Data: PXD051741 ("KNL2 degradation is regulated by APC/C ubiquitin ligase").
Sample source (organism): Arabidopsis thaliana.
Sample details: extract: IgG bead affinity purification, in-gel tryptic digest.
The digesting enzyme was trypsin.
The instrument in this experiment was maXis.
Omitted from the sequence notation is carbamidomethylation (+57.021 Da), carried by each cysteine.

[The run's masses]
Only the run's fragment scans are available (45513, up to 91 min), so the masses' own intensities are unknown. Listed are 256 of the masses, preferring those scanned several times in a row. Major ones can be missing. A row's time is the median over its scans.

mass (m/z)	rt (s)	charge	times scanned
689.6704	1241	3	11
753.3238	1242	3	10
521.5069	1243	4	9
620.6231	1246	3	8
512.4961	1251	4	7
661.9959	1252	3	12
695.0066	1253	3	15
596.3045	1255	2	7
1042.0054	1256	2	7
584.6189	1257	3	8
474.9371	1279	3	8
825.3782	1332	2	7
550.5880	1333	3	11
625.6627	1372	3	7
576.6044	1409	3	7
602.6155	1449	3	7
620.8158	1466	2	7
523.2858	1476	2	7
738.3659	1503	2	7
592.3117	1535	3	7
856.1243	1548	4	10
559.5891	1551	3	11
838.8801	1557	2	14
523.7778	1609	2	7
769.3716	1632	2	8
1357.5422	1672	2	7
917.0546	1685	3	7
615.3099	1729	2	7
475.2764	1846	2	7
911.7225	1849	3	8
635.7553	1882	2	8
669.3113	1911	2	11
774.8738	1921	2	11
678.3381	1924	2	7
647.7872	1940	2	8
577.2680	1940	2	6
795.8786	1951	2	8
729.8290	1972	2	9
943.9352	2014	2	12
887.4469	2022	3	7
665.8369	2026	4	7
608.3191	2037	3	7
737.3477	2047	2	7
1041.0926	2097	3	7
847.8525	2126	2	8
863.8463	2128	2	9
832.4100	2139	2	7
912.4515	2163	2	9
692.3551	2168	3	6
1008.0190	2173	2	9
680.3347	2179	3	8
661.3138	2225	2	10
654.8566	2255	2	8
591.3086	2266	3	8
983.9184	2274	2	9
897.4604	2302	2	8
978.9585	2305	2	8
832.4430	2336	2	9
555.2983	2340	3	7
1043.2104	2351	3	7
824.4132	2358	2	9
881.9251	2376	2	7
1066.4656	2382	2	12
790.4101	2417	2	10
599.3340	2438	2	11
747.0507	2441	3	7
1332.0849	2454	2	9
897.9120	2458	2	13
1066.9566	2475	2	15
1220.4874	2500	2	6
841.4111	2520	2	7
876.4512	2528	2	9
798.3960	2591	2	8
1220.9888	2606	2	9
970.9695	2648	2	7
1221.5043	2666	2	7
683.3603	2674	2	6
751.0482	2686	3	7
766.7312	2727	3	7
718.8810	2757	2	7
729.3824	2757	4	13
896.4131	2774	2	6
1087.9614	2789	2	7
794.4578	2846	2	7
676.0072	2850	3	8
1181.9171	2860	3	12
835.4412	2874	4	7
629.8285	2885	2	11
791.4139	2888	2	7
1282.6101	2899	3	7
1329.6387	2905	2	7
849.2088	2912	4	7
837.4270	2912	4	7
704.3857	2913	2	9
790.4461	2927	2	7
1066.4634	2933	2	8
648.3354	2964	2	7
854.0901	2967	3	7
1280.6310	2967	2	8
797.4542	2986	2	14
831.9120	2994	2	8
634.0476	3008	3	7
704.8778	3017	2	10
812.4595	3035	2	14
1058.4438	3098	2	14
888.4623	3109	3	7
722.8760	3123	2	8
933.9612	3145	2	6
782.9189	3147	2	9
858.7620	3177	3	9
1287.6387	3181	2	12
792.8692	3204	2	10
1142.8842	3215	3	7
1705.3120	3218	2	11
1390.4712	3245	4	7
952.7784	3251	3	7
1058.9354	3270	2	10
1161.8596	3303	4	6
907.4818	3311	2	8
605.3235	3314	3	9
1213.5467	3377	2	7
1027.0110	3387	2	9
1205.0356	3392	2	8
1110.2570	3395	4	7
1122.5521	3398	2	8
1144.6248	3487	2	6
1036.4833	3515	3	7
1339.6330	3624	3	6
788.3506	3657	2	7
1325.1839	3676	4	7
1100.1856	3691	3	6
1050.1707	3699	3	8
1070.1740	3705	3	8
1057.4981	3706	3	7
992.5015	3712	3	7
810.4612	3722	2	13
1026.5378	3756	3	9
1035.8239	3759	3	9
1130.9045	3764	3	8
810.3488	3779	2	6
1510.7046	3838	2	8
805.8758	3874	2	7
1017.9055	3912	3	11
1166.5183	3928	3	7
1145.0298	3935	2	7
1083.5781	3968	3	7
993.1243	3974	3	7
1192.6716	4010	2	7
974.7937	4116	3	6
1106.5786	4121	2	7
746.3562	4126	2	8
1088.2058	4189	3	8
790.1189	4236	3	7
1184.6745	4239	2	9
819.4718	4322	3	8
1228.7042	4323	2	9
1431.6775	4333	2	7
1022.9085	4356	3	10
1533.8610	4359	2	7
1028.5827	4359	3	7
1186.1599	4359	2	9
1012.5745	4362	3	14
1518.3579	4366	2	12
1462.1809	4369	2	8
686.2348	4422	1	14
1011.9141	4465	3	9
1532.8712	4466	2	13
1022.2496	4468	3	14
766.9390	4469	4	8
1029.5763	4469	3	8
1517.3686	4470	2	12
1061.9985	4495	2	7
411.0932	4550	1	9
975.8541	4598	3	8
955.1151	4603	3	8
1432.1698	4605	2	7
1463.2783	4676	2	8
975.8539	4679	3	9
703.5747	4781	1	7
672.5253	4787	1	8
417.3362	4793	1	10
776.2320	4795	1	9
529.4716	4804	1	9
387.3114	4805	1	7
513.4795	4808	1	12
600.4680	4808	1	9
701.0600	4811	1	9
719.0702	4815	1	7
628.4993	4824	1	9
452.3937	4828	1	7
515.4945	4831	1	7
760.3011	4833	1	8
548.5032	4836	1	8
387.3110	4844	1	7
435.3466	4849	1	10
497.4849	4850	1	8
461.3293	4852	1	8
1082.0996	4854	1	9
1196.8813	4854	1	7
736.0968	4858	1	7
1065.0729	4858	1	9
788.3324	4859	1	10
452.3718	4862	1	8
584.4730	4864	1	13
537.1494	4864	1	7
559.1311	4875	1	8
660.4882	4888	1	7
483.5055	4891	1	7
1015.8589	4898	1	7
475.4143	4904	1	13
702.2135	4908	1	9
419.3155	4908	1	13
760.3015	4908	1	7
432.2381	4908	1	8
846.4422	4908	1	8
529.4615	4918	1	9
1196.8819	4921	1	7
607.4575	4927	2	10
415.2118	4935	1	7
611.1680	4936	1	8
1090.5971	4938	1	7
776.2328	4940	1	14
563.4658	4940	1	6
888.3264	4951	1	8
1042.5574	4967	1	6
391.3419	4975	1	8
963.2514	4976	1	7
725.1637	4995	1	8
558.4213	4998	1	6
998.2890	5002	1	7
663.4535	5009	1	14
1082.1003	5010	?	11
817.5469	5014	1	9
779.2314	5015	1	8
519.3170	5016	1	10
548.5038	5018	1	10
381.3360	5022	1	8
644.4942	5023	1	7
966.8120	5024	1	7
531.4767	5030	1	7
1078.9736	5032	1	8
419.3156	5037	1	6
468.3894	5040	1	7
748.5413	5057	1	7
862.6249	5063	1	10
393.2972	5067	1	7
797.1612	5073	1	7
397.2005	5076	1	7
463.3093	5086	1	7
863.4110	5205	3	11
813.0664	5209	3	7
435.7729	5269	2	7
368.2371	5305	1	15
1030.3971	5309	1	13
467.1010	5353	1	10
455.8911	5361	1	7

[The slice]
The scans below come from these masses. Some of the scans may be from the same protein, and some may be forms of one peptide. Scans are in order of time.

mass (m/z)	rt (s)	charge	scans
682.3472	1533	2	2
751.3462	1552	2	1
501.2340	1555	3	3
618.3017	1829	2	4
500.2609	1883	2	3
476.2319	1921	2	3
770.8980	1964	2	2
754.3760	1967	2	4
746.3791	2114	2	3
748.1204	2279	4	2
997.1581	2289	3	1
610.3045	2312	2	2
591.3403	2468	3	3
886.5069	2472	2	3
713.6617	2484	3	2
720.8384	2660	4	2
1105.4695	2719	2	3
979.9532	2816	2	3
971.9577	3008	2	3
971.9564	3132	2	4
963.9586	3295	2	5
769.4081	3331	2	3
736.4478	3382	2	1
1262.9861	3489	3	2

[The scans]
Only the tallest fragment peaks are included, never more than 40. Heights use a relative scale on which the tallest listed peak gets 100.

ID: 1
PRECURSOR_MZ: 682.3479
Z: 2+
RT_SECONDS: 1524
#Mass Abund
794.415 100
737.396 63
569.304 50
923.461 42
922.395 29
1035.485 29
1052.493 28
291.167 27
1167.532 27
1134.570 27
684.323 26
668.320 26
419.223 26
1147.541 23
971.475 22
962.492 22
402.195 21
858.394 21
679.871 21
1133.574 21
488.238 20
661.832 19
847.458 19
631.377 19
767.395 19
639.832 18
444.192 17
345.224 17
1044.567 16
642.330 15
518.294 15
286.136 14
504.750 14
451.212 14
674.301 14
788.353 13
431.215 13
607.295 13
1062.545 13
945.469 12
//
ID: KTVLAEM[Oxidation]DDLGR
Match probability: 90%
Could also be: none close
Source protein: Long chain acyl-CoA synthetase 7, peroxisomal (LACS7, Q8LKS5)
Explained peaks:
345.224 → y3 +LGR
922.395 → y8
1035.485 → y9 +L
858.394 → y8-CH4SO
971.475 → y9-CH4SO
Probably co-isolated: EVATNSELVQSGK, charge 2, m/z 681.35; its peaks: y3 291.167, y4 419.223, y5 518.294, y6 631.377, y10 1062.545, y11 1133.574

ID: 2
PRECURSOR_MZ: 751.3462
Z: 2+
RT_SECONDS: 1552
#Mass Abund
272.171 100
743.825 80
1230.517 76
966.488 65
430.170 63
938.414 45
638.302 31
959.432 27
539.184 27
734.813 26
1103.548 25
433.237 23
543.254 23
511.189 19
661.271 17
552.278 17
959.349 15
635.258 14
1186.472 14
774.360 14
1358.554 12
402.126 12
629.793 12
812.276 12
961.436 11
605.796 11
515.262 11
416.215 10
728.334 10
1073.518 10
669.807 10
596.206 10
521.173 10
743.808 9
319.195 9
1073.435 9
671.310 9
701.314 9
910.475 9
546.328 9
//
ID: YEHLGQLCNDPR
Match probability: 99%
Could also be: none close
Source protein: Long chain acyl-CoA synthetase 7, peroxisomal (LACS7, Q8LKS5)
Explained peaks:
272.171 → y2 +PR
661.271 → y5 +CND
774.360 → y6 +L
959.432 → y8 +GQ
669.807 → y11++ +EHL
430.170 → b3 +YEH
543.254 → b4 +L
728.334 → b6 +GQ
1230.517 → b10
515.262 → a4

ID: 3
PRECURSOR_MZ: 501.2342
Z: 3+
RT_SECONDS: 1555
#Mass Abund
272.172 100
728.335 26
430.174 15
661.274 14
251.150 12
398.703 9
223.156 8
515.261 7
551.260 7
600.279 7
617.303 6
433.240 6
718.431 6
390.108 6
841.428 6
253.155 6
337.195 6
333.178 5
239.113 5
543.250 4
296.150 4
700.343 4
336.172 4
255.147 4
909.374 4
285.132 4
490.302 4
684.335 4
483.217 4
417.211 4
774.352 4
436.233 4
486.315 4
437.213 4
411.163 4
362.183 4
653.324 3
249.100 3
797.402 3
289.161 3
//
The same neutral mass as scan 2, at another charge and at about the same time. Shared peaks include scan 2's b3, b4, b6, y2, y5 and y6.
ID: YEHLGQLCNDPR
Match probability: 99%
Could also be: none close
Source protein: Long chain acyl-CoA synthetase 7, peroxisomal (LACS7, Q8LKS5)
Explained peaks:
272.172 → y2 +PR
661.274 → y5 +CND
774.352 → y6 +L
430.174 → b3 +YEH
543.250 → b4 +L
600.279 → b5 +G
728.335 → b6 +Q
841.428 → b7 +L
255.147 → y2-NH3
515.261 → a4
700.343 → a6
223.156 → int. HL-CO
251.150 → int. HL
390.108 → int. CND
436.233 → int. HLGQ
437.213 → int. EHLG

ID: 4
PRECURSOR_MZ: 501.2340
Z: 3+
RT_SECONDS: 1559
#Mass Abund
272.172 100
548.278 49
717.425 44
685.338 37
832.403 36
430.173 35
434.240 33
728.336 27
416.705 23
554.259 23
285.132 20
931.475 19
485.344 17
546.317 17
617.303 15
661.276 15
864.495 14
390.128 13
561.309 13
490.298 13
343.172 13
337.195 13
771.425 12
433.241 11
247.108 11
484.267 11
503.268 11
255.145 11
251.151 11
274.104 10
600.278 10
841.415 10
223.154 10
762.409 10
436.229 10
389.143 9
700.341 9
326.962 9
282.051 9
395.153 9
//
The same precursor as scan 3 and at about the same time. The peaks in common include scan 3's b3, b5, b6, b7, y2 and y5.
ID: YEHLGQLCNDPR
Match probability: 90%
Could also be: none close
Source protein: Long chain acyl-CoA synthetase 7, peroxisomal (LACS7, Q8LKS5)
Explained peaks:
272.172 → y2 +PR
661.276 → y5 +CND
430.173 → b3 +YEH
600.278 → b5 +LG
728.336 → b6 +Q
841.415 → b7 +L
255.145 → y2-NH3
700.341 → a6
436.229 → int. HLGQ

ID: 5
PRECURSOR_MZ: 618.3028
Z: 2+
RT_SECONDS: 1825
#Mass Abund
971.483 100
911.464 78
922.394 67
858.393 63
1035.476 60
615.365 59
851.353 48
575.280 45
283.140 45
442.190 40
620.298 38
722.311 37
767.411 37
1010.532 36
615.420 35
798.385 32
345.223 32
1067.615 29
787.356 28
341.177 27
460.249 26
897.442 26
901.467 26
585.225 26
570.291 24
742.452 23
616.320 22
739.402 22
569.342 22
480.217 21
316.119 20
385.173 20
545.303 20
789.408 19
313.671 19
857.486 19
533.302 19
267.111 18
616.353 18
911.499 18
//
Compared with scan 1, the neutral mass is about 128.09 Da lighter. Recurring here: that scan's y3, y8 and y9.
ID: TVLAEM[Oxidation]DDLGR
Match probability: 99%
Could also be: none close
Source protein: Long chain acyl-CoA synthetase 7, peroxisomal (LACS7, Q8LKS5)
Explained peaks:
345.223 → y3 +LGR
460.249 → y4 +D
575.280 → y5 +D
722.311 → y6 +M[Oxidation]
851.353 → y7 +E
922.394 → y8 +A
1035.476 → y9 +L
787.356 → y7-CH4SO
858.393 → y8-CH4SO

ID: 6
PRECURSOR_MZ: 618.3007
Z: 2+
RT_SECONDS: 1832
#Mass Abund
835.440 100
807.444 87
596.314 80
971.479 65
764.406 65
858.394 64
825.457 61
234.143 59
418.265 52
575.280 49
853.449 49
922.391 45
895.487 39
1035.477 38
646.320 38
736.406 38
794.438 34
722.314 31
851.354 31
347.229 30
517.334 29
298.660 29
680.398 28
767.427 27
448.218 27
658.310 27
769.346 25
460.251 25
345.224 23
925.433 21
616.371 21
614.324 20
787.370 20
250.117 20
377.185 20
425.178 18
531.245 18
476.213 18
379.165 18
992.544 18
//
The same precursor as scan 5 and at about the same time. The peaks in common include scan 5's y3, y4, y5, y6, y7, y8 and y9.
ID: TVLAEM[Oxidation]DDLGR
Match probability: 99%
Could also be: none close
Source protein: Long chain acyl-CoA synthetase 7, peroxisomal (LACS7, Q8LKS5)
Explained peaks:
345.224 → y3 +LGR
460.251 → y4 +D
575.280 → y5 +D
722.314 → y6 +M[Oxidation]
851.354 → y7 +E
922.391 → y8 +A
1035.477 → y9 +L
858.394 → y8-CH4SO
971.479 → y9-CH4SO

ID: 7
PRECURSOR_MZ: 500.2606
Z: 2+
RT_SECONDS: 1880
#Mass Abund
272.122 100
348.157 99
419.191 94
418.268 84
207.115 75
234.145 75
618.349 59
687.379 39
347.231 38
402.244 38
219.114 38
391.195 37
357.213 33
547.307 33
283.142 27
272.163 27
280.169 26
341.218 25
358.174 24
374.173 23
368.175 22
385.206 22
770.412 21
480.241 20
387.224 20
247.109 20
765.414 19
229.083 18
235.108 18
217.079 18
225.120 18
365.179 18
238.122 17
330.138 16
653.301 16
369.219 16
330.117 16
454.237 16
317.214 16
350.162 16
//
ID: AYFAEAISK
Match probability: 99%
Could also be: none close
Source protein: Long chain acyl-CoA synthetase 7, peroxisomal (LACS7, Q8LKS5)
Explained peaks:
234.145 → y2 +SK
347.231 → y3 +I
418.268 → y4 +A
547.307 → y5 +E
618.349 → y6 +A
765.414 → y7 +F
235.108 → b2 +AY
653.301 → b6
207.115 → a2
272.163 → int. AIS
348.157 → int. FAE
385.206 → int. AEAI
419.191 → int. FAEA

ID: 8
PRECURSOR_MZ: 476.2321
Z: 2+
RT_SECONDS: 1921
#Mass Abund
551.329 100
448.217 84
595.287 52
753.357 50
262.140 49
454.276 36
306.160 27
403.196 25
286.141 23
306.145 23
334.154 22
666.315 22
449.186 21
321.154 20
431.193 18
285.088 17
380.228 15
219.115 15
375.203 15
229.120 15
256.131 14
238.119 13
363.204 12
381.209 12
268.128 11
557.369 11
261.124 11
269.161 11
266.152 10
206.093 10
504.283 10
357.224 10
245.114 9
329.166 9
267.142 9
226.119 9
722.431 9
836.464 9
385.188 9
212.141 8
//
ID: TPSAFWDK
Match probability: 99%
Could also be: none close
Source protein: Long chain acyl-CoA synthetase 7, peroxisomal (LACS7, Q8LKS5)
Explained peaks:
262.140 → y2 +DK
448.217 → y3 +W
595.287 → y4 +F
666.315 → y5 +A
753.357 → y6 +S
286.141 → b3 +TPS
245.114 → y2-NH3
431.193 → y3-NH3
268.128 → b3-H2O
238.119 → int. PSA-H2O
256.131 → int. PSA
306.145 → int. SAF
403.196 → int. PSAF

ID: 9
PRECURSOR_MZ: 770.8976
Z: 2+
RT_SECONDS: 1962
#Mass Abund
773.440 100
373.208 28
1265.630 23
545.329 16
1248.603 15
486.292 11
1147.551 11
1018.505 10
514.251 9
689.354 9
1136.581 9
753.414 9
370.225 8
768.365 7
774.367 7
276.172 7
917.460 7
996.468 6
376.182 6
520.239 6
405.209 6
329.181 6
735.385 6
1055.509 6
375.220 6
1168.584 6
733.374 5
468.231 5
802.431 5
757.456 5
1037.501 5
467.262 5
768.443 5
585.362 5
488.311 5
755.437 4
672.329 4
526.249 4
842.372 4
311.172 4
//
ID: FKEDSYSVVLPEK
Match probability: 99%
Could also be: none close
Source protein: Long chain acyl-CoA synthetase 7, peroxisomal (LACS7, Q8LKS5)
Explained peaks:
373.208 → y3 +PEK
486.292 → y4 +L
585.362 → y5 +V
1136.581 → y10
276.172 → b2 +FK
405.209 → b3 +E
520.239 → b4 +D
1055.509 → b9
1168.584 → b10 +L
1265.630 → b11 +P
1037.501 → b9-H2O
1248.603 → b11-NH3

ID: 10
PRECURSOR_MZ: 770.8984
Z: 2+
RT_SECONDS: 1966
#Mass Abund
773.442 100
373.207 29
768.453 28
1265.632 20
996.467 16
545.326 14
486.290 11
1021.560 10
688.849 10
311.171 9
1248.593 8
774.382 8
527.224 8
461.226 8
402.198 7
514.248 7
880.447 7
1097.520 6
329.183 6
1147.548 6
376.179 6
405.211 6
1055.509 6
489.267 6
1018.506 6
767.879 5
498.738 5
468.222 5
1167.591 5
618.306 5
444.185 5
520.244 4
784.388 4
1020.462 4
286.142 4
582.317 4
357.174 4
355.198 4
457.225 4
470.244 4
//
The same precursor as scan 9 and at about the same time. The peaks in common include scan 9's b3, b4, b9, b11, y3 and y4.
ID: FKEDSYSVVLPEK
Match probability: 85%
Could also be: none close
Source protein: Long chain acyl-CoA synthetase 7, peroxisomal (LACS7, Q8LKS5)
Explained peaks:
373.207 → y3 +PEK
486.290 → y4 +L
1021.560 → y9
405.211 → b3 +FKE
520.244 → b4 +D
1055.509 → b9
1265.632 → b11 +LP
355.198 → y3-H2O
1248.593 → b11-NH3
688.849 → b12-H2O++

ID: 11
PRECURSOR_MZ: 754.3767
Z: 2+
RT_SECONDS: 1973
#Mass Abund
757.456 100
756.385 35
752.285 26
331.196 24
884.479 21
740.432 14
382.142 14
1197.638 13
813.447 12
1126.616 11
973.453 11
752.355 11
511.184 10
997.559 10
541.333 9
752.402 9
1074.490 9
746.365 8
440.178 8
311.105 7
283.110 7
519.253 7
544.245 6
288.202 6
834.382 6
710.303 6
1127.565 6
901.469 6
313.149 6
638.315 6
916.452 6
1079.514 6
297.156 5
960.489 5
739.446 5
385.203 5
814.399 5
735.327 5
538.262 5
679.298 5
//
ID: M[Oxidation]YAEIAASNPIPSK
Match probability: 99%
Could also be: none close
Source protein: Long chain acyl-CoA synthetase 7, peroxisomal (LACS7, Q8LKS5)
Explained peaks:
331.196 → y3 +PSK
541.333 → y5 +PI
813.447 → y8 +ASN
884.479 → y9 +A
997.559 → y10 +I
1126.616 → y11 +E
1197.638 → y12 +A
311.105 → b2 +M[Oxidation]Y
382.142 → b3 +A
511.184 → b4 +E
283.110 → a2

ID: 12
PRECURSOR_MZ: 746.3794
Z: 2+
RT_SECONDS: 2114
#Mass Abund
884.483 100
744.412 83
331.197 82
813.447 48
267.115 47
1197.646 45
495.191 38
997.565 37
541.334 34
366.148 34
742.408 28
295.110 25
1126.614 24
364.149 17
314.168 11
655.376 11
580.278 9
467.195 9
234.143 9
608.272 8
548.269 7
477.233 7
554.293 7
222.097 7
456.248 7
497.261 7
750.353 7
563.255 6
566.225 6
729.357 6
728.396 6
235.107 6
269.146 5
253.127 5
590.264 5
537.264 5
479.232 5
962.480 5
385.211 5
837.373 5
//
Against scan 11, the neutral mass is about 15.99 Da lighter. The peaks in common include scan 11's y3, y5, y8, y9, y10, y11 and y12. Shifted by that mass: scan 11's b2 to 295.110, b3 to 366.148, b4 to 495.191.
ID: MYAEIAASNPIPSK
Match probability: 99%
Could also be: none close
Source protein: Long chain acyl-CoA synthetase 7, peroxisomal (LACS7, Q8LKS5)
Explained peaks:
234.143 → y2 +SK
331.197 → y3 +P
541.334 → y5 +PI
655.376 → y6 +N
742.408 → y7 +S
813.447 → y8 +A
884.483 → y9 +A
997.565 → y10 +I
1126.614 → y11 +E
1197.646 → y12 +A
295.110 → b2 +MY
366.148 → b3 +A
495.191 → b4 +E
608.272 → b5 +I
750.353 → b7 +AA
837.373 → b8 +S
314.168 → y3-NH3
590.264 → b5-H2O
267.115 → a2
467.195 → a4
580.278 → a5
235.107 → int. YA
364.149 → int. YAE
385.211 → int. AEIA
477.233 → int. YAEI

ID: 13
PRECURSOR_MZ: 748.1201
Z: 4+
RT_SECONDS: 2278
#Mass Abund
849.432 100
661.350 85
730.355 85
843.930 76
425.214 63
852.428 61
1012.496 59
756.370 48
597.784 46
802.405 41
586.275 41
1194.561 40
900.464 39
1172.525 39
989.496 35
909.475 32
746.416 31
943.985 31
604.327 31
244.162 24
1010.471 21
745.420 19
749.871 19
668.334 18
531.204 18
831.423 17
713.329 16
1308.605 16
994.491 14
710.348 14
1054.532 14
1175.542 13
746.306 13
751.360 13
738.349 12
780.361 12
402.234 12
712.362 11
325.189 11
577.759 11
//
ID: SSLHPFSPPKPEDIATICYTSGTTGTPK
Match probability: 90%
Could also be: none close
Source protein: Long chain acyl-CoA synthetase 7, peroxisomal (LACS7, Q8LKS5)
Explained peaks:
244.162 → y2 +PK
402.234 → y4 +GT
604.327 → y6 +TT
661.350 → y7 +G
849.432 → y9 +TS
1012.496 → y10 +Y
1172.525 → y11 +C
425.214 → b4
756.370 → b7 +PFS
710.348 → b13++
802.405 → b15++ +IA
909.475 → b17++ +TI
989.496 → b18++ +C
831.423 → y9-H2O
994.491 → y10-H2O
577.759 → y11-H2O++
738.349 → b7-H2O
843.930 → b16-H2O++
900.464 → b17-H2O++

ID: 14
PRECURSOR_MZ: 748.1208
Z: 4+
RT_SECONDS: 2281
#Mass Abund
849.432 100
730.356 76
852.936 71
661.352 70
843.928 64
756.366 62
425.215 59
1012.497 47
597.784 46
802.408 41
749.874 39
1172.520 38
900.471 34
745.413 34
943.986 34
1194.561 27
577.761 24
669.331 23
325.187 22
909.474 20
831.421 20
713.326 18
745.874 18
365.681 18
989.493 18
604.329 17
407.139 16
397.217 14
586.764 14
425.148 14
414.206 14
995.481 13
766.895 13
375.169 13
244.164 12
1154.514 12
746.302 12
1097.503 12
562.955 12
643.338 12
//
Same precursor as scan 13 and at about the same time. Recurring here: scan 13's b17++, b18++, y2, y6, y7, y9, y10 and y11.
ID: SSLHPFSPPKPEDIATICYTSGTTGTPK
Match probability: 90%
Could also be: none close
Source protein: Long chain acyl-CoA synthetase 7, peroxisomal (LACS7, Q8LKS5)
Explained peaks:
244.164 → y2 +PK
604.329 → y6
661.352 → y7 +G
849.432 → y9 +TS
1012.497 → y10 +Y
1172.520 → y11 +C
586.764 → y11++
425.215 → b4
669.331 → b6 +PF
756.366 → b7 +S
766.895 → b14++
802.408 → b15++ +A
852.936 → b16++ +T
909.474 → b17++ +I
989.493 → b18++ +C
643.338 → y7-H2O
831.421 → y9-H2O
995.481 → y10-NH3
1154.514 → y11-H2O
577.761 → y11-H2O++
843.928 → b16-H2O++
900.471 → b17-H2O++
397.217 → a4
375.169 → int. TIC
407.139 → int. CYT-H2O
425.148 → int. CYT

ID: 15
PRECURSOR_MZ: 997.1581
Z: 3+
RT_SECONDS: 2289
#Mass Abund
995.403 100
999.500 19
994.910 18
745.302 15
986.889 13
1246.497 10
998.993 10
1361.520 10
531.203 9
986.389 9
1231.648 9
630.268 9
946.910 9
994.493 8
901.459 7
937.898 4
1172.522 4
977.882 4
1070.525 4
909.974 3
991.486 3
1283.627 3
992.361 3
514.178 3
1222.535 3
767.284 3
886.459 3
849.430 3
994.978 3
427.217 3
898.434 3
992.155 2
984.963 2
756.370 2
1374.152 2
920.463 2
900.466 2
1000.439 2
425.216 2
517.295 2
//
Same neutral mass as scan 13, in a different charge state and at about the same time. The peaks in common include scan 13's b4, b7, y9 and y11.
ID: SSLHPFSPPKPEDIATICYTSGTTGTPK
Match probability: 60%
Could also be: none close
Source protein: Long chain acyl-CoA synthetase 7, peroxisomal (LACS7, Q8LKS5), if the peptide is right
Explained peaks:
849.430 → y9
1172.522 → y11 +CY
425.216 → b4
756.370 → b7 +PFS
427.217 → b8++ +P
994.493 → y10-H2O
900.466 → b17-H2O++
991.486 → parent-NH3+++

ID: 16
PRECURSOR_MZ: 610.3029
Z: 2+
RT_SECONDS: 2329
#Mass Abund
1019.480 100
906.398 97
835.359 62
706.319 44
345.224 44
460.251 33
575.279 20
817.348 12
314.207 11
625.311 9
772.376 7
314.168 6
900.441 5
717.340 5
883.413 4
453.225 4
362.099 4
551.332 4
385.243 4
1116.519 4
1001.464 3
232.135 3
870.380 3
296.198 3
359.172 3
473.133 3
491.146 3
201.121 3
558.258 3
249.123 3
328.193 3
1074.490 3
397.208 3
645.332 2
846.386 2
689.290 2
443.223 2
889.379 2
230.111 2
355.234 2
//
Relative to scan 6, the neutral mass is about 16.00 Da lighter. Shared peaks include scan 6's y3, y4 and y5. Shifted by that mass: that scan's y6 to 706.319, y7 to 835.359, y8 to 906.398, y9 to 1019.480.
ID: TVLAEMDDLGR
Match probability: 99%
Could also be: none close
Source protein: Long chain acyl-CoA synthetase 7, peroxisomal (LACS7, Q8LKS5)
Explained peaks:
345.224 → y3 +LGR
460.251 → y4 +D
575.279 → y5 +D
706.319 → y6 +M
835.359 → y7 +E
906.398 → y8 +A
1019.480 → y9 +L
201.121 → b2 +TV
314.207 → b3 +L
385.243 → b4 +A
645.332 → b6 +EM
443.223 → y4-NH3
689.290 → y6-NH3
817.348 → y7-H2O
889.379 → y8-NH3
1001.464 → y9-H2O
296.198 → b3-H2O
314.168 → int. LAE
362.099 → int. MDD
491.146 → int. EMDD

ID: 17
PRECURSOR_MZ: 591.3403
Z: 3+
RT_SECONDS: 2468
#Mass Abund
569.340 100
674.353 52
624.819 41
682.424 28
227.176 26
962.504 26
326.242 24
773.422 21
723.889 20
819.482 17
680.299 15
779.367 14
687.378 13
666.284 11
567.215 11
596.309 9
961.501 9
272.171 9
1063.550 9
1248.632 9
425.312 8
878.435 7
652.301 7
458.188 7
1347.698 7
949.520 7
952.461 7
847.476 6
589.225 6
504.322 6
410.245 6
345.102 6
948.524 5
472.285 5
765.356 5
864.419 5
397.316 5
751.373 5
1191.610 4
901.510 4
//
ID: LIVVVGGADEHLPSLPR
Match probability: 99%
Could also be: none close
Source protein: Long chain acyl-CoA synthetase 7, peroxisomal (LACS7, Q8LKS5)
Explained peaks:
272.171 → y2 +PR
472.285 → y4 +SL
569.340 → y5 +P
682.424 → y6 +L
819.482 → y7 +H
410.245 → y7++
948.524 → y8 +E
1063.550 → y9 +D
1191.610 → y11 +GA
596.309 → y11++
1248.632 → y12 +G
624.819 → y12++
1347.698 → y13 +V
674.353 → y13++
723.889 → y14++ +V
773.422 → y15++ +V
227.176 → b2 +LI
326.242 → b3 +V
425.312 → b4 +V
397.316 → a4

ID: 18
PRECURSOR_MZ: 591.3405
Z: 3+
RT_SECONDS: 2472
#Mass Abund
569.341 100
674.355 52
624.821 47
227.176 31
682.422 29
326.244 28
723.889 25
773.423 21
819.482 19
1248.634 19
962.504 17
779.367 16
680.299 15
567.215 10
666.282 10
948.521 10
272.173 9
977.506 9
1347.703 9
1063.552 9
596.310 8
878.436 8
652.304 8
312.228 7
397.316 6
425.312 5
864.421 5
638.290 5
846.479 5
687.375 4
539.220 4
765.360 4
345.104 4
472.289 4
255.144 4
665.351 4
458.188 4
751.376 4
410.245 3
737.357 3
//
The same precursor as scan 17 and at about the same time. The peaks in common include that scan's y9, y11++, y12, y12++, y13, y13++, y14++ and y15++.
ID: LIVVVGGADEHLPSLPR
Match probability: 99%
Could also be: none close
Source protein: Long chain acyl-CoA synthetase 7, peroxisomal (LACS7, Q8LKS5)
Explained peaks:
272.173 → y2 +PR
472.289 → y4 +SL
569.341 → y5 +P
682.422 → y6 +L
819.482 → y7 +H
410.245 → y7++
948.521 → y8 +E
1063.552 → y9 +D
596.310 → y11++ +GA
1248.634 → y12 +G
624.821 → y12++
1347.703 → y13 +V
674.355 → y13++
723.889 → y14++ +V
773.423 → y15++ +V
227.176 → b2 +LI
326.244 → b3 +V
425.312 → b4 +V
255.144 → y2-NH3
665.351 → y13-H2O++
397.316 → a4
312.228 → int. IVV

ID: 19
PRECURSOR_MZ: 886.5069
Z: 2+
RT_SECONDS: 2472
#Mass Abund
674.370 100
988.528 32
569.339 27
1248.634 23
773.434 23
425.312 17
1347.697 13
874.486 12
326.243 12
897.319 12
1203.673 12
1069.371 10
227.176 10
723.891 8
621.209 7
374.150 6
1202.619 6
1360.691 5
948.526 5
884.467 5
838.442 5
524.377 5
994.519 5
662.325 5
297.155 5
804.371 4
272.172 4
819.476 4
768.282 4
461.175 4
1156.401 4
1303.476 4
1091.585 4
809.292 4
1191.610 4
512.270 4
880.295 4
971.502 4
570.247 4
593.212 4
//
The same neutral mass as scan 17, in a different charge state and at about the same time. Shared peaks include scan 17's y2, y5, y7, y8, y11, y12, y13 and y14++.
ID: LIVVVGGADEHLPSLPR
Match probability: 99%
Could also be: none close
Source protein: Long chain acyl-CoA synthetase 7, peroxisomal (LACS7, Q8LKS5)
Explained peaks:
272.172 → y2 +PR
569.339 → y5 +PSL
819.476 → y7 +HL
948.526 → y8 +E
1191.610 → y11 +GAD
1248.634 → y12 +G
1347.697 → y13 +V
723.891 → y14++ +V
227.176 → b2 +LI
326.243 → b3 +V
425.312 → b4 +V
524.377 → b5 +V
1203.673 → b12

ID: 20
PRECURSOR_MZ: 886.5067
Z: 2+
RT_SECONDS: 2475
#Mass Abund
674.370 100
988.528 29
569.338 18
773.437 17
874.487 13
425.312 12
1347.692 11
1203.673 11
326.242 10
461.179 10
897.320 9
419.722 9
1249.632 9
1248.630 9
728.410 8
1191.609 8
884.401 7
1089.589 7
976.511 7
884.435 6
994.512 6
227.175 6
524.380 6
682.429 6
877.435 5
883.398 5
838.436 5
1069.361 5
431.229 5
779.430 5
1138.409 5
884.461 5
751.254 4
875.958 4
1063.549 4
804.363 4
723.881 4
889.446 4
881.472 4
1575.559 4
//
The same neutral mass as scan 17, in a different charge state and at about the same time. Recurring here: that scan's b4, y5, y6, y9, y11, y12, y13 and y14++.
ID: LIVVVGGADEHLPSLPR
Match probability: 99%
Could also be: none close
Source protein: Long chain acyl-CoA synthetase 7, peroxisomal (LACS7, Q8LKS5)
Explained peaks:
569.338 → y5
682.429 → y6 +L
1063.549 → y9 +DEH
1191.609 → y11 +GA
1248.630 → y12 +G
1347.692 → y13 +V
723.881 → y14++ +V
227.175 → b2 +LI
326.242 → b3 +V
425.312 → b4 +V
524.380 → b5 +V
1203.673 → b12
1249.632 → y12 iso1

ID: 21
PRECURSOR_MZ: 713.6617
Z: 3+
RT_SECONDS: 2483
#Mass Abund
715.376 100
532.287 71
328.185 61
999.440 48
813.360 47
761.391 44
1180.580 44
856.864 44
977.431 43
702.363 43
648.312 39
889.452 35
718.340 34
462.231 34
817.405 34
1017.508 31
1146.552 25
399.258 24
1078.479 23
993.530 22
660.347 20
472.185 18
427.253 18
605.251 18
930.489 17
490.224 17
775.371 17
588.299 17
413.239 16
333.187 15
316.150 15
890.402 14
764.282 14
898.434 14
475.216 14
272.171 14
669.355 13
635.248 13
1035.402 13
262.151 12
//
ID: LVDVPEMNYTSDDQPYPR
Match probability: 99%
Could also be: none close
Source protein: Long chain acyl-CoA synthetase 7, peroxisomal (LACS7, Q8LKS5)
Explained peaks:
272.171 → y2 +PR
532.287 → y4 +PY
660.347 → y5 +Q
775.371 → y6 +D
890.402 → y7 +D
977.431 → y8 +S
1078.479 → y9 +T
856.864 → y14++
328.185 → b3 +LVD
427.253 → b4 +V
898.434 → b8
399.258 → a4
472.185 → int. PEMN
635.248 → int. PEMNY

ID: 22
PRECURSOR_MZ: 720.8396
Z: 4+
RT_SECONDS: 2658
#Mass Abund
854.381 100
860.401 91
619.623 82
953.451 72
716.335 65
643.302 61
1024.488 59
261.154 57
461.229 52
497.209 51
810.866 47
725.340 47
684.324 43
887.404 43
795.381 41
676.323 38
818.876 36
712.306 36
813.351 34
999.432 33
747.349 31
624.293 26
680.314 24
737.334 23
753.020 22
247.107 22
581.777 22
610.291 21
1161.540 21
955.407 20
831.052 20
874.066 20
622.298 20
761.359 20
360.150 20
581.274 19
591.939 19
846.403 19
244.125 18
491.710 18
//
ID: FPDHPEIGTLHDNFVHAVETYAENK
Match probability: 90%
Could also be: none close
Source protein: Long chain acyl-CoA synthetase 7, peroxisomal (LACS7, Q8LKS5)
Explained peaks:
261.154 → y2 +NK
461.229 → y4 +AE
624.293 → y5 +Y
725.340 → y6 +T
854.381 → y7 +E
953.451 → y8 +V
1024.488 → y9 +A
1161.540 → y10 +H
581.274 → y10++
761.359 → y13++ +NFV
818.876 → y14++ +D
887.404 → y15++ +H
591.939 → y15+++
795.381 → y21+++
360.150 → b3 +FPD
497.209 → b4 +H
680.314 → b12++
737.334 → b13++ +N
810.866 → b14++ +F
860.401 → b15++ +V
619.623 → b16+++ +H
643.302 → b17+++ +A
676.323 → b18+++ +V
753.020 → b20+++ +ET
831.052 → b22+++ +YA
874.066 → b23+++ +E
244.125 → y2-NH3
622.298 → y11-NH3++
716.335 → parent-H2O++++
581.777 → y10++ iso1

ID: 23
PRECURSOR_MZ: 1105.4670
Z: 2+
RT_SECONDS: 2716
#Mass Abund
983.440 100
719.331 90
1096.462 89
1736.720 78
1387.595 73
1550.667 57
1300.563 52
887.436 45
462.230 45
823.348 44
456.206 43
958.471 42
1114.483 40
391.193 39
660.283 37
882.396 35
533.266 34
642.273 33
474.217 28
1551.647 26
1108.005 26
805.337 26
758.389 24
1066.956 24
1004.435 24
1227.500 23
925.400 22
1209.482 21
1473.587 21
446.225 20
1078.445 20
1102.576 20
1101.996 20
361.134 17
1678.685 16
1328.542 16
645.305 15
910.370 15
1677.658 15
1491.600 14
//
ID: SDGTIGEYSWMTYGEAASER
Match probability: 99%
Could also be: none close
Source protein: Long chain acyl-CoA synthetase 7, peroxisomal (LACS7, Q8LKS5)
Explained peaks:
391.193 → y3 +SER
462.230 → y4 +A
533.266 → y5 +A
719.331 → y7 +GE
882.396 → y8 +Y
983.440 → y9 +T
1114.483 → y10 +M
1300.563 → y11 +W
1387.595 → y12 +S
1550.667 → y13 +Y
1736.720 → y15 +GE
925.400 → y16++ +I
1004.435 → y18++ +GT
361.134 → b4
474.217 → b5 +I
660.283 → b7 +GE
823.348 → b8 +Y
910.370 → b9 +S
1096.462 → b10 +W
1227.500 → b11 +M
1328.542 → b12 +T
1491.600 → b13 +Y
1677.658 → b15 +GE
456.206 → b5-H2O
642.273 → b7-H2O
805.337 → b8-H2O
1078.445 → b10-H2O
1209.482 → b11-H2O
1473.587 → b13-H2O
446.225 → a5

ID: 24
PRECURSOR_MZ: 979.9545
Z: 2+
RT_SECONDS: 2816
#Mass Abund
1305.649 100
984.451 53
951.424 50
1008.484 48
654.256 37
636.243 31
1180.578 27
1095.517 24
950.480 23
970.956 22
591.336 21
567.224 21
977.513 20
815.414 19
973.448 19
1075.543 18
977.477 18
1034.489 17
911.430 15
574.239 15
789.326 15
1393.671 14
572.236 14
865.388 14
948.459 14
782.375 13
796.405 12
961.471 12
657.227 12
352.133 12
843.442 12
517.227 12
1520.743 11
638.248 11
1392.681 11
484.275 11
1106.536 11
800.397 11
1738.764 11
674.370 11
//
ID: FM[Oxidation]GSGASPLSPDVM[Oxidation]DFLR
Match probability: 90%
Could also be: none close
Source protein: Long chain acyl-CoA synthetase 7, peroxisomal (LACS7, Q8LKS5)
Explained peaks:
796.405 → y6
911.430 → y7 +D
1008.484 → y8 +P
1095.517 → y9 +S
1305.649 → y11 +PL
1392.681 → y12 +S
1520.743 → y14 +GA
352.133 → b3 +FM[Oxidation]G
567.224 → b6 +SGA
654.256 → b7 +S
951.424 → b10 +PLS
636.243 → b7-H2O
800.397 → b9-CH4SO
970.956 → parent-H2O++

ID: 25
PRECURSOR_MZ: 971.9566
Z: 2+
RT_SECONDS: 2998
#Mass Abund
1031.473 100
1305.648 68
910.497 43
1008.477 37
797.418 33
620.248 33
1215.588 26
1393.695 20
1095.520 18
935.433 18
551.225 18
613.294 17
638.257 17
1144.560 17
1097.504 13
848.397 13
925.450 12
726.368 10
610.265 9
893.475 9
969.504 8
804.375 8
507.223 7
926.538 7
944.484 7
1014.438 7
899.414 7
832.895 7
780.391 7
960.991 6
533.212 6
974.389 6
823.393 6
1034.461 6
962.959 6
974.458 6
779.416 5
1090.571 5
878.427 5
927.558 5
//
Relative to scan 24, the neutral mass is about 16.00 Da lighter. Shared peaks include that scan's y8, y9 and y11. Shifted by that mass: that scan's b6 to 551.225, b7 to 638.257, b10 to 935.433.
ID: FMGSGASPLSPDVM[Oxidation]DFLR
Match probability: 90%
Could also be: none close
Source protein: Long chain acyl-CoA synthetase 7, peroxisomal (LACS7, Q8LKS5)
Explained peaks:
1008.477 → y8
1095.520 → y9 +S
1305.648 → y11 +PL
804.375 → y15++
832.895 → y16++ +G
551.225 → b6
638.257 → b7 +S
848.397 → b9 +PL
935.433 → b10 +S
944.484 → y8-CH4SO
533.212 → b6-H2O
620.248 → b7-H2O
610.265 → a7
962.959 → parent-H2O++

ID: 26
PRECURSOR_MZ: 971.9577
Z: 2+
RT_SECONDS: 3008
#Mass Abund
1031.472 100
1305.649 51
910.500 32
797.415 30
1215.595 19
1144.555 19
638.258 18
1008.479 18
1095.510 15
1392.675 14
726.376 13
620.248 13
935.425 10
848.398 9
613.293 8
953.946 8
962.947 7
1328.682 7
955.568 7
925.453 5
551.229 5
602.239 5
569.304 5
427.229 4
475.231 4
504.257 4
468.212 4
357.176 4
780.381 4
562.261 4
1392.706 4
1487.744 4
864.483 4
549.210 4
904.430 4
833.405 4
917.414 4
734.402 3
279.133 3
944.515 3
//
Same precursor as scan 25 and at about the same time. Shared peaks include that scan's b6, b7, b9, b10, y8, y9 and y11.
ID: FMGSGASPLSPDVM[Oxidation]DFLR
Match probability: 60%
Could also be: none close
Source protein: Long chain acyl-CoA synthetase 7, peroxisomal (LACS7, Q8LKS5), if the peptide is right
Explained peaks:
1008.479 → y8
1095.510 → y9 +S
1305.649 → y11 +PL
1392.675 → y12 +S
551.229 → b6
638.258 → b7 +S
848.398 → b9 +PL
935.425 → b10 +S
1328.682 → y12-CH4SO
620.248 → b7-H2O
917.414 → b10-H2O
962.947 → parent-H2O++

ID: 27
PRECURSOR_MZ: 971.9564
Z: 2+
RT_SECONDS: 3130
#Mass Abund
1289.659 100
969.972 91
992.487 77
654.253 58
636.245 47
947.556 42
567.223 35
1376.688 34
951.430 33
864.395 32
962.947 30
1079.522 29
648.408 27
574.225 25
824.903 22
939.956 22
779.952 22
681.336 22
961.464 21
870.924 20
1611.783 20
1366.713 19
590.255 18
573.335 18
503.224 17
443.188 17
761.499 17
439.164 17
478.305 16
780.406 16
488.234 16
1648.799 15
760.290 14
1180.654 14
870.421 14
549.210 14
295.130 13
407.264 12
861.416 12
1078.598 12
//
Relative to scan 24, this peptide measures about 16.00 Da lighter. Shared peaks include that scan's b6, b7 and b10. Shifted by that mass: scan 24's y6 to 780.406, y8 to 992.487, y9 to 1079.522, y11 to 1289.659, y12 to 1376.688.
ID: FM[Oxidation]GSGASPLSPDVMDFLR
Match probability: 90%
Could also be: none close
Source protein: Long chain acyl-CoA synthetase 7, peroxisomal (LACS7, Q8LKS5)
Explained peaks:
681.336 → y5
780.406 → y6 +V
992.487 → y8 +PD
1079.522 → y9 +S
1289.659 → y11 +PL
1376.688 → y12 +S
1648.799 → y16
824.903 → y16++
439.164 → b4
567.223 → b6 +GA
654.253 → b7 +S
864.395 → b9 +PL
951.430 → b10 +S
503.224 → b6-CH4SO
549.210 → b6-H2O
590.255 → b7-CH4SO
636.245 → b7-H2O
939.956 → parent-CH4SO++
962.947 → parent-H2O++

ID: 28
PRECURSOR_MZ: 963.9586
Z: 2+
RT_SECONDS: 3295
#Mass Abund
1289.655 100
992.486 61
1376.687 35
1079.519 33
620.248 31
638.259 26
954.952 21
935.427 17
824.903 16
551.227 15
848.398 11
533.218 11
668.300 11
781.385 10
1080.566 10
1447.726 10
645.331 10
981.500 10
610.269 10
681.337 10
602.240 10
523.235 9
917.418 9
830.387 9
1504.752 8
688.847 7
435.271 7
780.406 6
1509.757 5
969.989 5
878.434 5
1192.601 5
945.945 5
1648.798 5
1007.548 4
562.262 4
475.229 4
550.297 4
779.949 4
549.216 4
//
Relative to scan 27, this peptide measures about 16.00 Da lighter. Shared peaks include scan 27's y5, y6, y8, y9, y11, y12, y16 and y16++. Moved by the same mass: that scan's b6 to 551.227, b7 to 638.259, b9 to 848.398, b10 to 935.427.
ID: FMGSGASPLSPDVMDFLR
Match probability: 99%
Could also be: none close
Source protein: Long chain acyl-CoA synthetase 7, peroxisomal (LACS7, Q8LKS5)
Explained peaks:
435.271 → y3 +FLR
550.297 → y4 +D
681.337 → y5 +M
780.406 → y6 +V
992.486 → y8 +PD
1079.519 → y9 +S
1192.601 → y10 +L
1289.655 → y11 +P
645.331 → y11++
1376.687 → y12 +S
688.847 → y12++
1447.726 → y13 +A
1504.752 → y14 +G
1648.798 → y16 +GS
824.903 → y16++
551.227 → b6
638.259 → b7 +S
848.398 → b9 +PL
935.427 → b10 +S
533.218 → b6-H2O
620.248 → b7-H2O
830.387 → b9-H2O
917.418 → b10-H2O
523.235 → a6
610.269 → a7
954.952 → parent-H2O++

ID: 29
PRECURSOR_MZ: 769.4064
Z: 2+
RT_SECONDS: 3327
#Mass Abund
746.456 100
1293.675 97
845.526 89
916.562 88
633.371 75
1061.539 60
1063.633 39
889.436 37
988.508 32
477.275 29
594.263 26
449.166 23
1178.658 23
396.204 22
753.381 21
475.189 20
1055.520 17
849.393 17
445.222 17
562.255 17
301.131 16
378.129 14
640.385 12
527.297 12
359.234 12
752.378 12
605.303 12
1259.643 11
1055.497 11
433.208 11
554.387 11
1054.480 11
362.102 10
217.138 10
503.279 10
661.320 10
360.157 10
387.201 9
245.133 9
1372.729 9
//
ID: LMDDFAVLRPTIF
Match probability: 99%
Could also be: none close
Source protein: Long chain acyl-CoA synthetase 7, peroxisomal (LACS7, Q8LKS5)
Explained peaks:
477.275 → y4
633.371 → y5 +R
746.456 → y6 +L
845.526 → y7 +V
916.562 → y8 +A
1063.633 → y9 +F
1178.658 → y10 +D
1293.675 → y11 +D
245.133 → b2 +LM
360.157 → b3 +D
475.189 → b4 +D
1061.539 → b9
1259.643 → b11 +PT
1372.729 → b12 +I
217.138 → a2
362.102 → int. MDD
378.129 → int. DDF
433.208 → int. DFAV
449.166 → int. DDFA

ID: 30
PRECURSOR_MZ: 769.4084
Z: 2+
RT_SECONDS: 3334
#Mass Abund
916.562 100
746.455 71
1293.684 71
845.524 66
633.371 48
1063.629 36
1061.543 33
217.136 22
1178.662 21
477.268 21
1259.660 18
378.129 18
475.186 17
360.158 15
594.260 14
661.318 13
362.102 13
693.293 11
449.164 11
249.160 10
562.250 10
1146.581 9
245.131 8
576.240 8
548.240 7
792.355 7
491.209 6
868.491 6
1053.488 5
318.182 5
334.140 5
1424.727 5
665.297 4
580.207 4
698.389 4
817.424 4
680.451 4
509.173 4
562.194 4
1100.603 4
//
The same precursor as scan 29 and at about the same time. Recurring here: scan 29's y4, y5, y6, y7, y8, y9, y10 and y11.
ID: LMDDFAVLRPTIF
Match probability: 99%
Could also be: none close
Source protein: Long chain acyl-CoA synthetase 7, peroxisomal (LACS7, Q8LKS5)
Explained peaks:
477.268 → y4
633.371 → y5 +R
746.455 → y6 +L
845.524 → y7 +V
916.562 → y8 +A
1063.629 → y9 +F
1178.662 → y10 +D
1293.684 → y11 +D
1424.727 → y12 +M
245.131 → b2 +LM
360.158 → b3 +D
475.186 → b4 +D
693.293 → b6 +FA
792.355 → b7 +V
1061.543 → b9 +LR
217.136 → a2
665.297 → a6
318.182 → int. FAV
334.140 → int. DFA
362.102 → int. MDD
378.129 → int. DDF
449.164 → int. DDFA
509.173 → int. MDDF

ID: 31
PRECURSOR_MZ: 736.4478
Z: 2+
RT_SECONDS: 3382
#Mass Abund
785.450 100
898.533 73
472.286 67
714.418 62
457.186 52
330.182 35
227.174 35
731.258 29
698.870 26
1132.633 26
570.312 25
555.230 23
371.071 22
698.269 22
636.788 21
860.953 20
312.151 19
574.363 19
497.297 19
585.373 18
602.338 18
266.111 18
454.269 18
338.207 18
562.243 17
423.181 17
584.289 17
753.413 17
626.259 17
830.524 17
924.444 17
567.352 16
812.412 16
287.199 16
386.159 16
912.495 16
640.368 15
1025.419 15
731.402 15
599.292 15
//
ID: ILLSFLAEIPSIR
Match probability: 99%
Could also be: none close
Source protein: Long chain acyl-CoA synthetase 7, peroxisomal (LACS7, Q8LKS5)
Explained peaks:
472.286 → y4
585.373 → y5 +I
714.418 → y6 +E
785.450 → y7 +A
898.533 → y8 +L
1132.633 → y10 +SF
227.174 → b2 +IL
574.363 → b5 +LSF

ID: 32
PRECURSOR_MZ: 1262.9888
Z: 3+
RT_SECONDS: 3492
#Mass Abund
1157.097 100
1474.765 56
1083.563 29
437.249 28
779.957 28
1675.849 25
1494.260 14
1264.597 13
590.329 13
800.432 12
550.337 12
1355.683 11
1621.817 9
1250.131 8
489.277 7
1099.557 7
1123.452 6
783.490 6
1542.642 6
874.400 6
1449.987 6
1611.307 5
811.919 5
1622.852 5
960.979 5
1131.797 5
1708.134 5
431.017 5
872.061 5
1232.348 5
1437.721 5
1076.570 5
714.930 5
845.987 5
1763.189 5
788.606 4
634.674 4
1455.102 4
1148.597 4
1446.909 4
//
ID: GVVLTHGNLIANVAGSSVEAEFFPSDVYISYLPLAH
Match probability: 60%
Could also be: none close
Source protein: Long chain acyl-CoA synthetase 7, peroxisomal (LACS7, Q8LKS5), if the peptide is right
Explained peaks:
437.249 → y4
550.337 → y5 +L
800.432 → y7 +SY
1076.570 → y9 +YI
1474.765 → y13
1621.817 → y14 +F
1083.563 → b22++
1157.097 → b23++ +F
1437.721 → b28++
1494.260 → b29++ +I
1675.849 → b32++ +SYL
1148.597 → b23-NH3++

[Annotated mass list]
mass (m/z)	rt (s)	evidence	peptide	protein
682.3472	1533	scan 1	KTVLAEM[Oxidation]DDLGR	LACS7
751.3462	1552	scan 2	YEHLGQLCNDPR	LACS7
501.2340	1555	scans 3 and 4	YEHLGQLCNDPR	LACS7
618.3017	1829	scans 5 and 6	TVLAEM[Oxidation]DDLGR	LACS7
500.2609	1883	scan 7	AYFAEAISK	LACS7
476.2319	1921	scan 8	TPSAFWDK	LACS7
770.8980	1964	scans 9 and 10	FKEDSYSVVLPEK	LACS7
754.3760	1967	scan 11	M[Oxidation]YAEIAASNPIPSK	LACS7
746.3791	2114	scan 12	MYAEIAASNPIPSK	LACS7
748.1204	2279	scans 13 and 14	SSLHPFSPPKPEDIATICYTSGTTGTPK	LACS7
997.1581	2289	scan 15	SSLHPFSPPKPEDIATICYTSGTTGTPK (uncertain)	LACS7, if the peptide is right
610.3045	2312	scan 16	TVLAEMDDLGR	LACS7
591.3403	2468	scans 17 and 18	LIVVVGGADEHLPSLPR	LACS7
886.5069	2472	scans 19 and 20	LIVVVGGADEHLPSLPR	LACS7
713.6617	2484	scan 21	LVDVPEMNYTSDDQPYPR	LACS7
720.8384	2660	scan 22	FPDHPEIGTLHDNFVHAVETYAENK	LACS7
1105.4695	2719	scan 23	SDGTIGEYSWMTYGEAASER	LACS7
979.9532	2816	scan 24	FM[Oxidation]GSGASPLSPDVM[Oxidation]DFLR	LACS7
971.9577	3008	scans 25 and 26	FMGSGASPLSPDVM[Oxidation]DFLR	LACS7
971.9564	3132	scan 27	FM[Oxidation]GSGASPLSPDVMDFLR	LACS7
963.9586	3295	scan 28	FMGSGASPLSPDVMDFLR	LACS7
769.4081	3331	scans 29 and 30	LMDDFAVLRPTIF	LACS7
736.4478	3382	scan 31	ILLSFLAEIPSIR	LACS7
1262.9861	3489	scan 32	GVVLTHGNLIANVAGSSVEAEFFPSDVYISYLPLAH (uncertain)	LACS7, if the peptide is right

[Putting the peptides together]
- Scans 1, 2, 3, 4, 5, 6, 7, 8, 9, 10, 11, 12, 13, 14, 16, 17, 18, 19, 20, 21, 22, 23, 24, 25, 27, 28, 29, 30 and 31: 15 peptides of Long chain acyl-CoA synthetase 7, peroxisomal (LACS7, Q8LKS5). These scans cover residues 43-55, 77-101, 109-128, 203-232, 250-277, 340-352, 397-404, 420-437, 481-498, 612-623, 626-637 and 677-699 of its 700 residues. Scans 15, 26 and 32 may belong here too.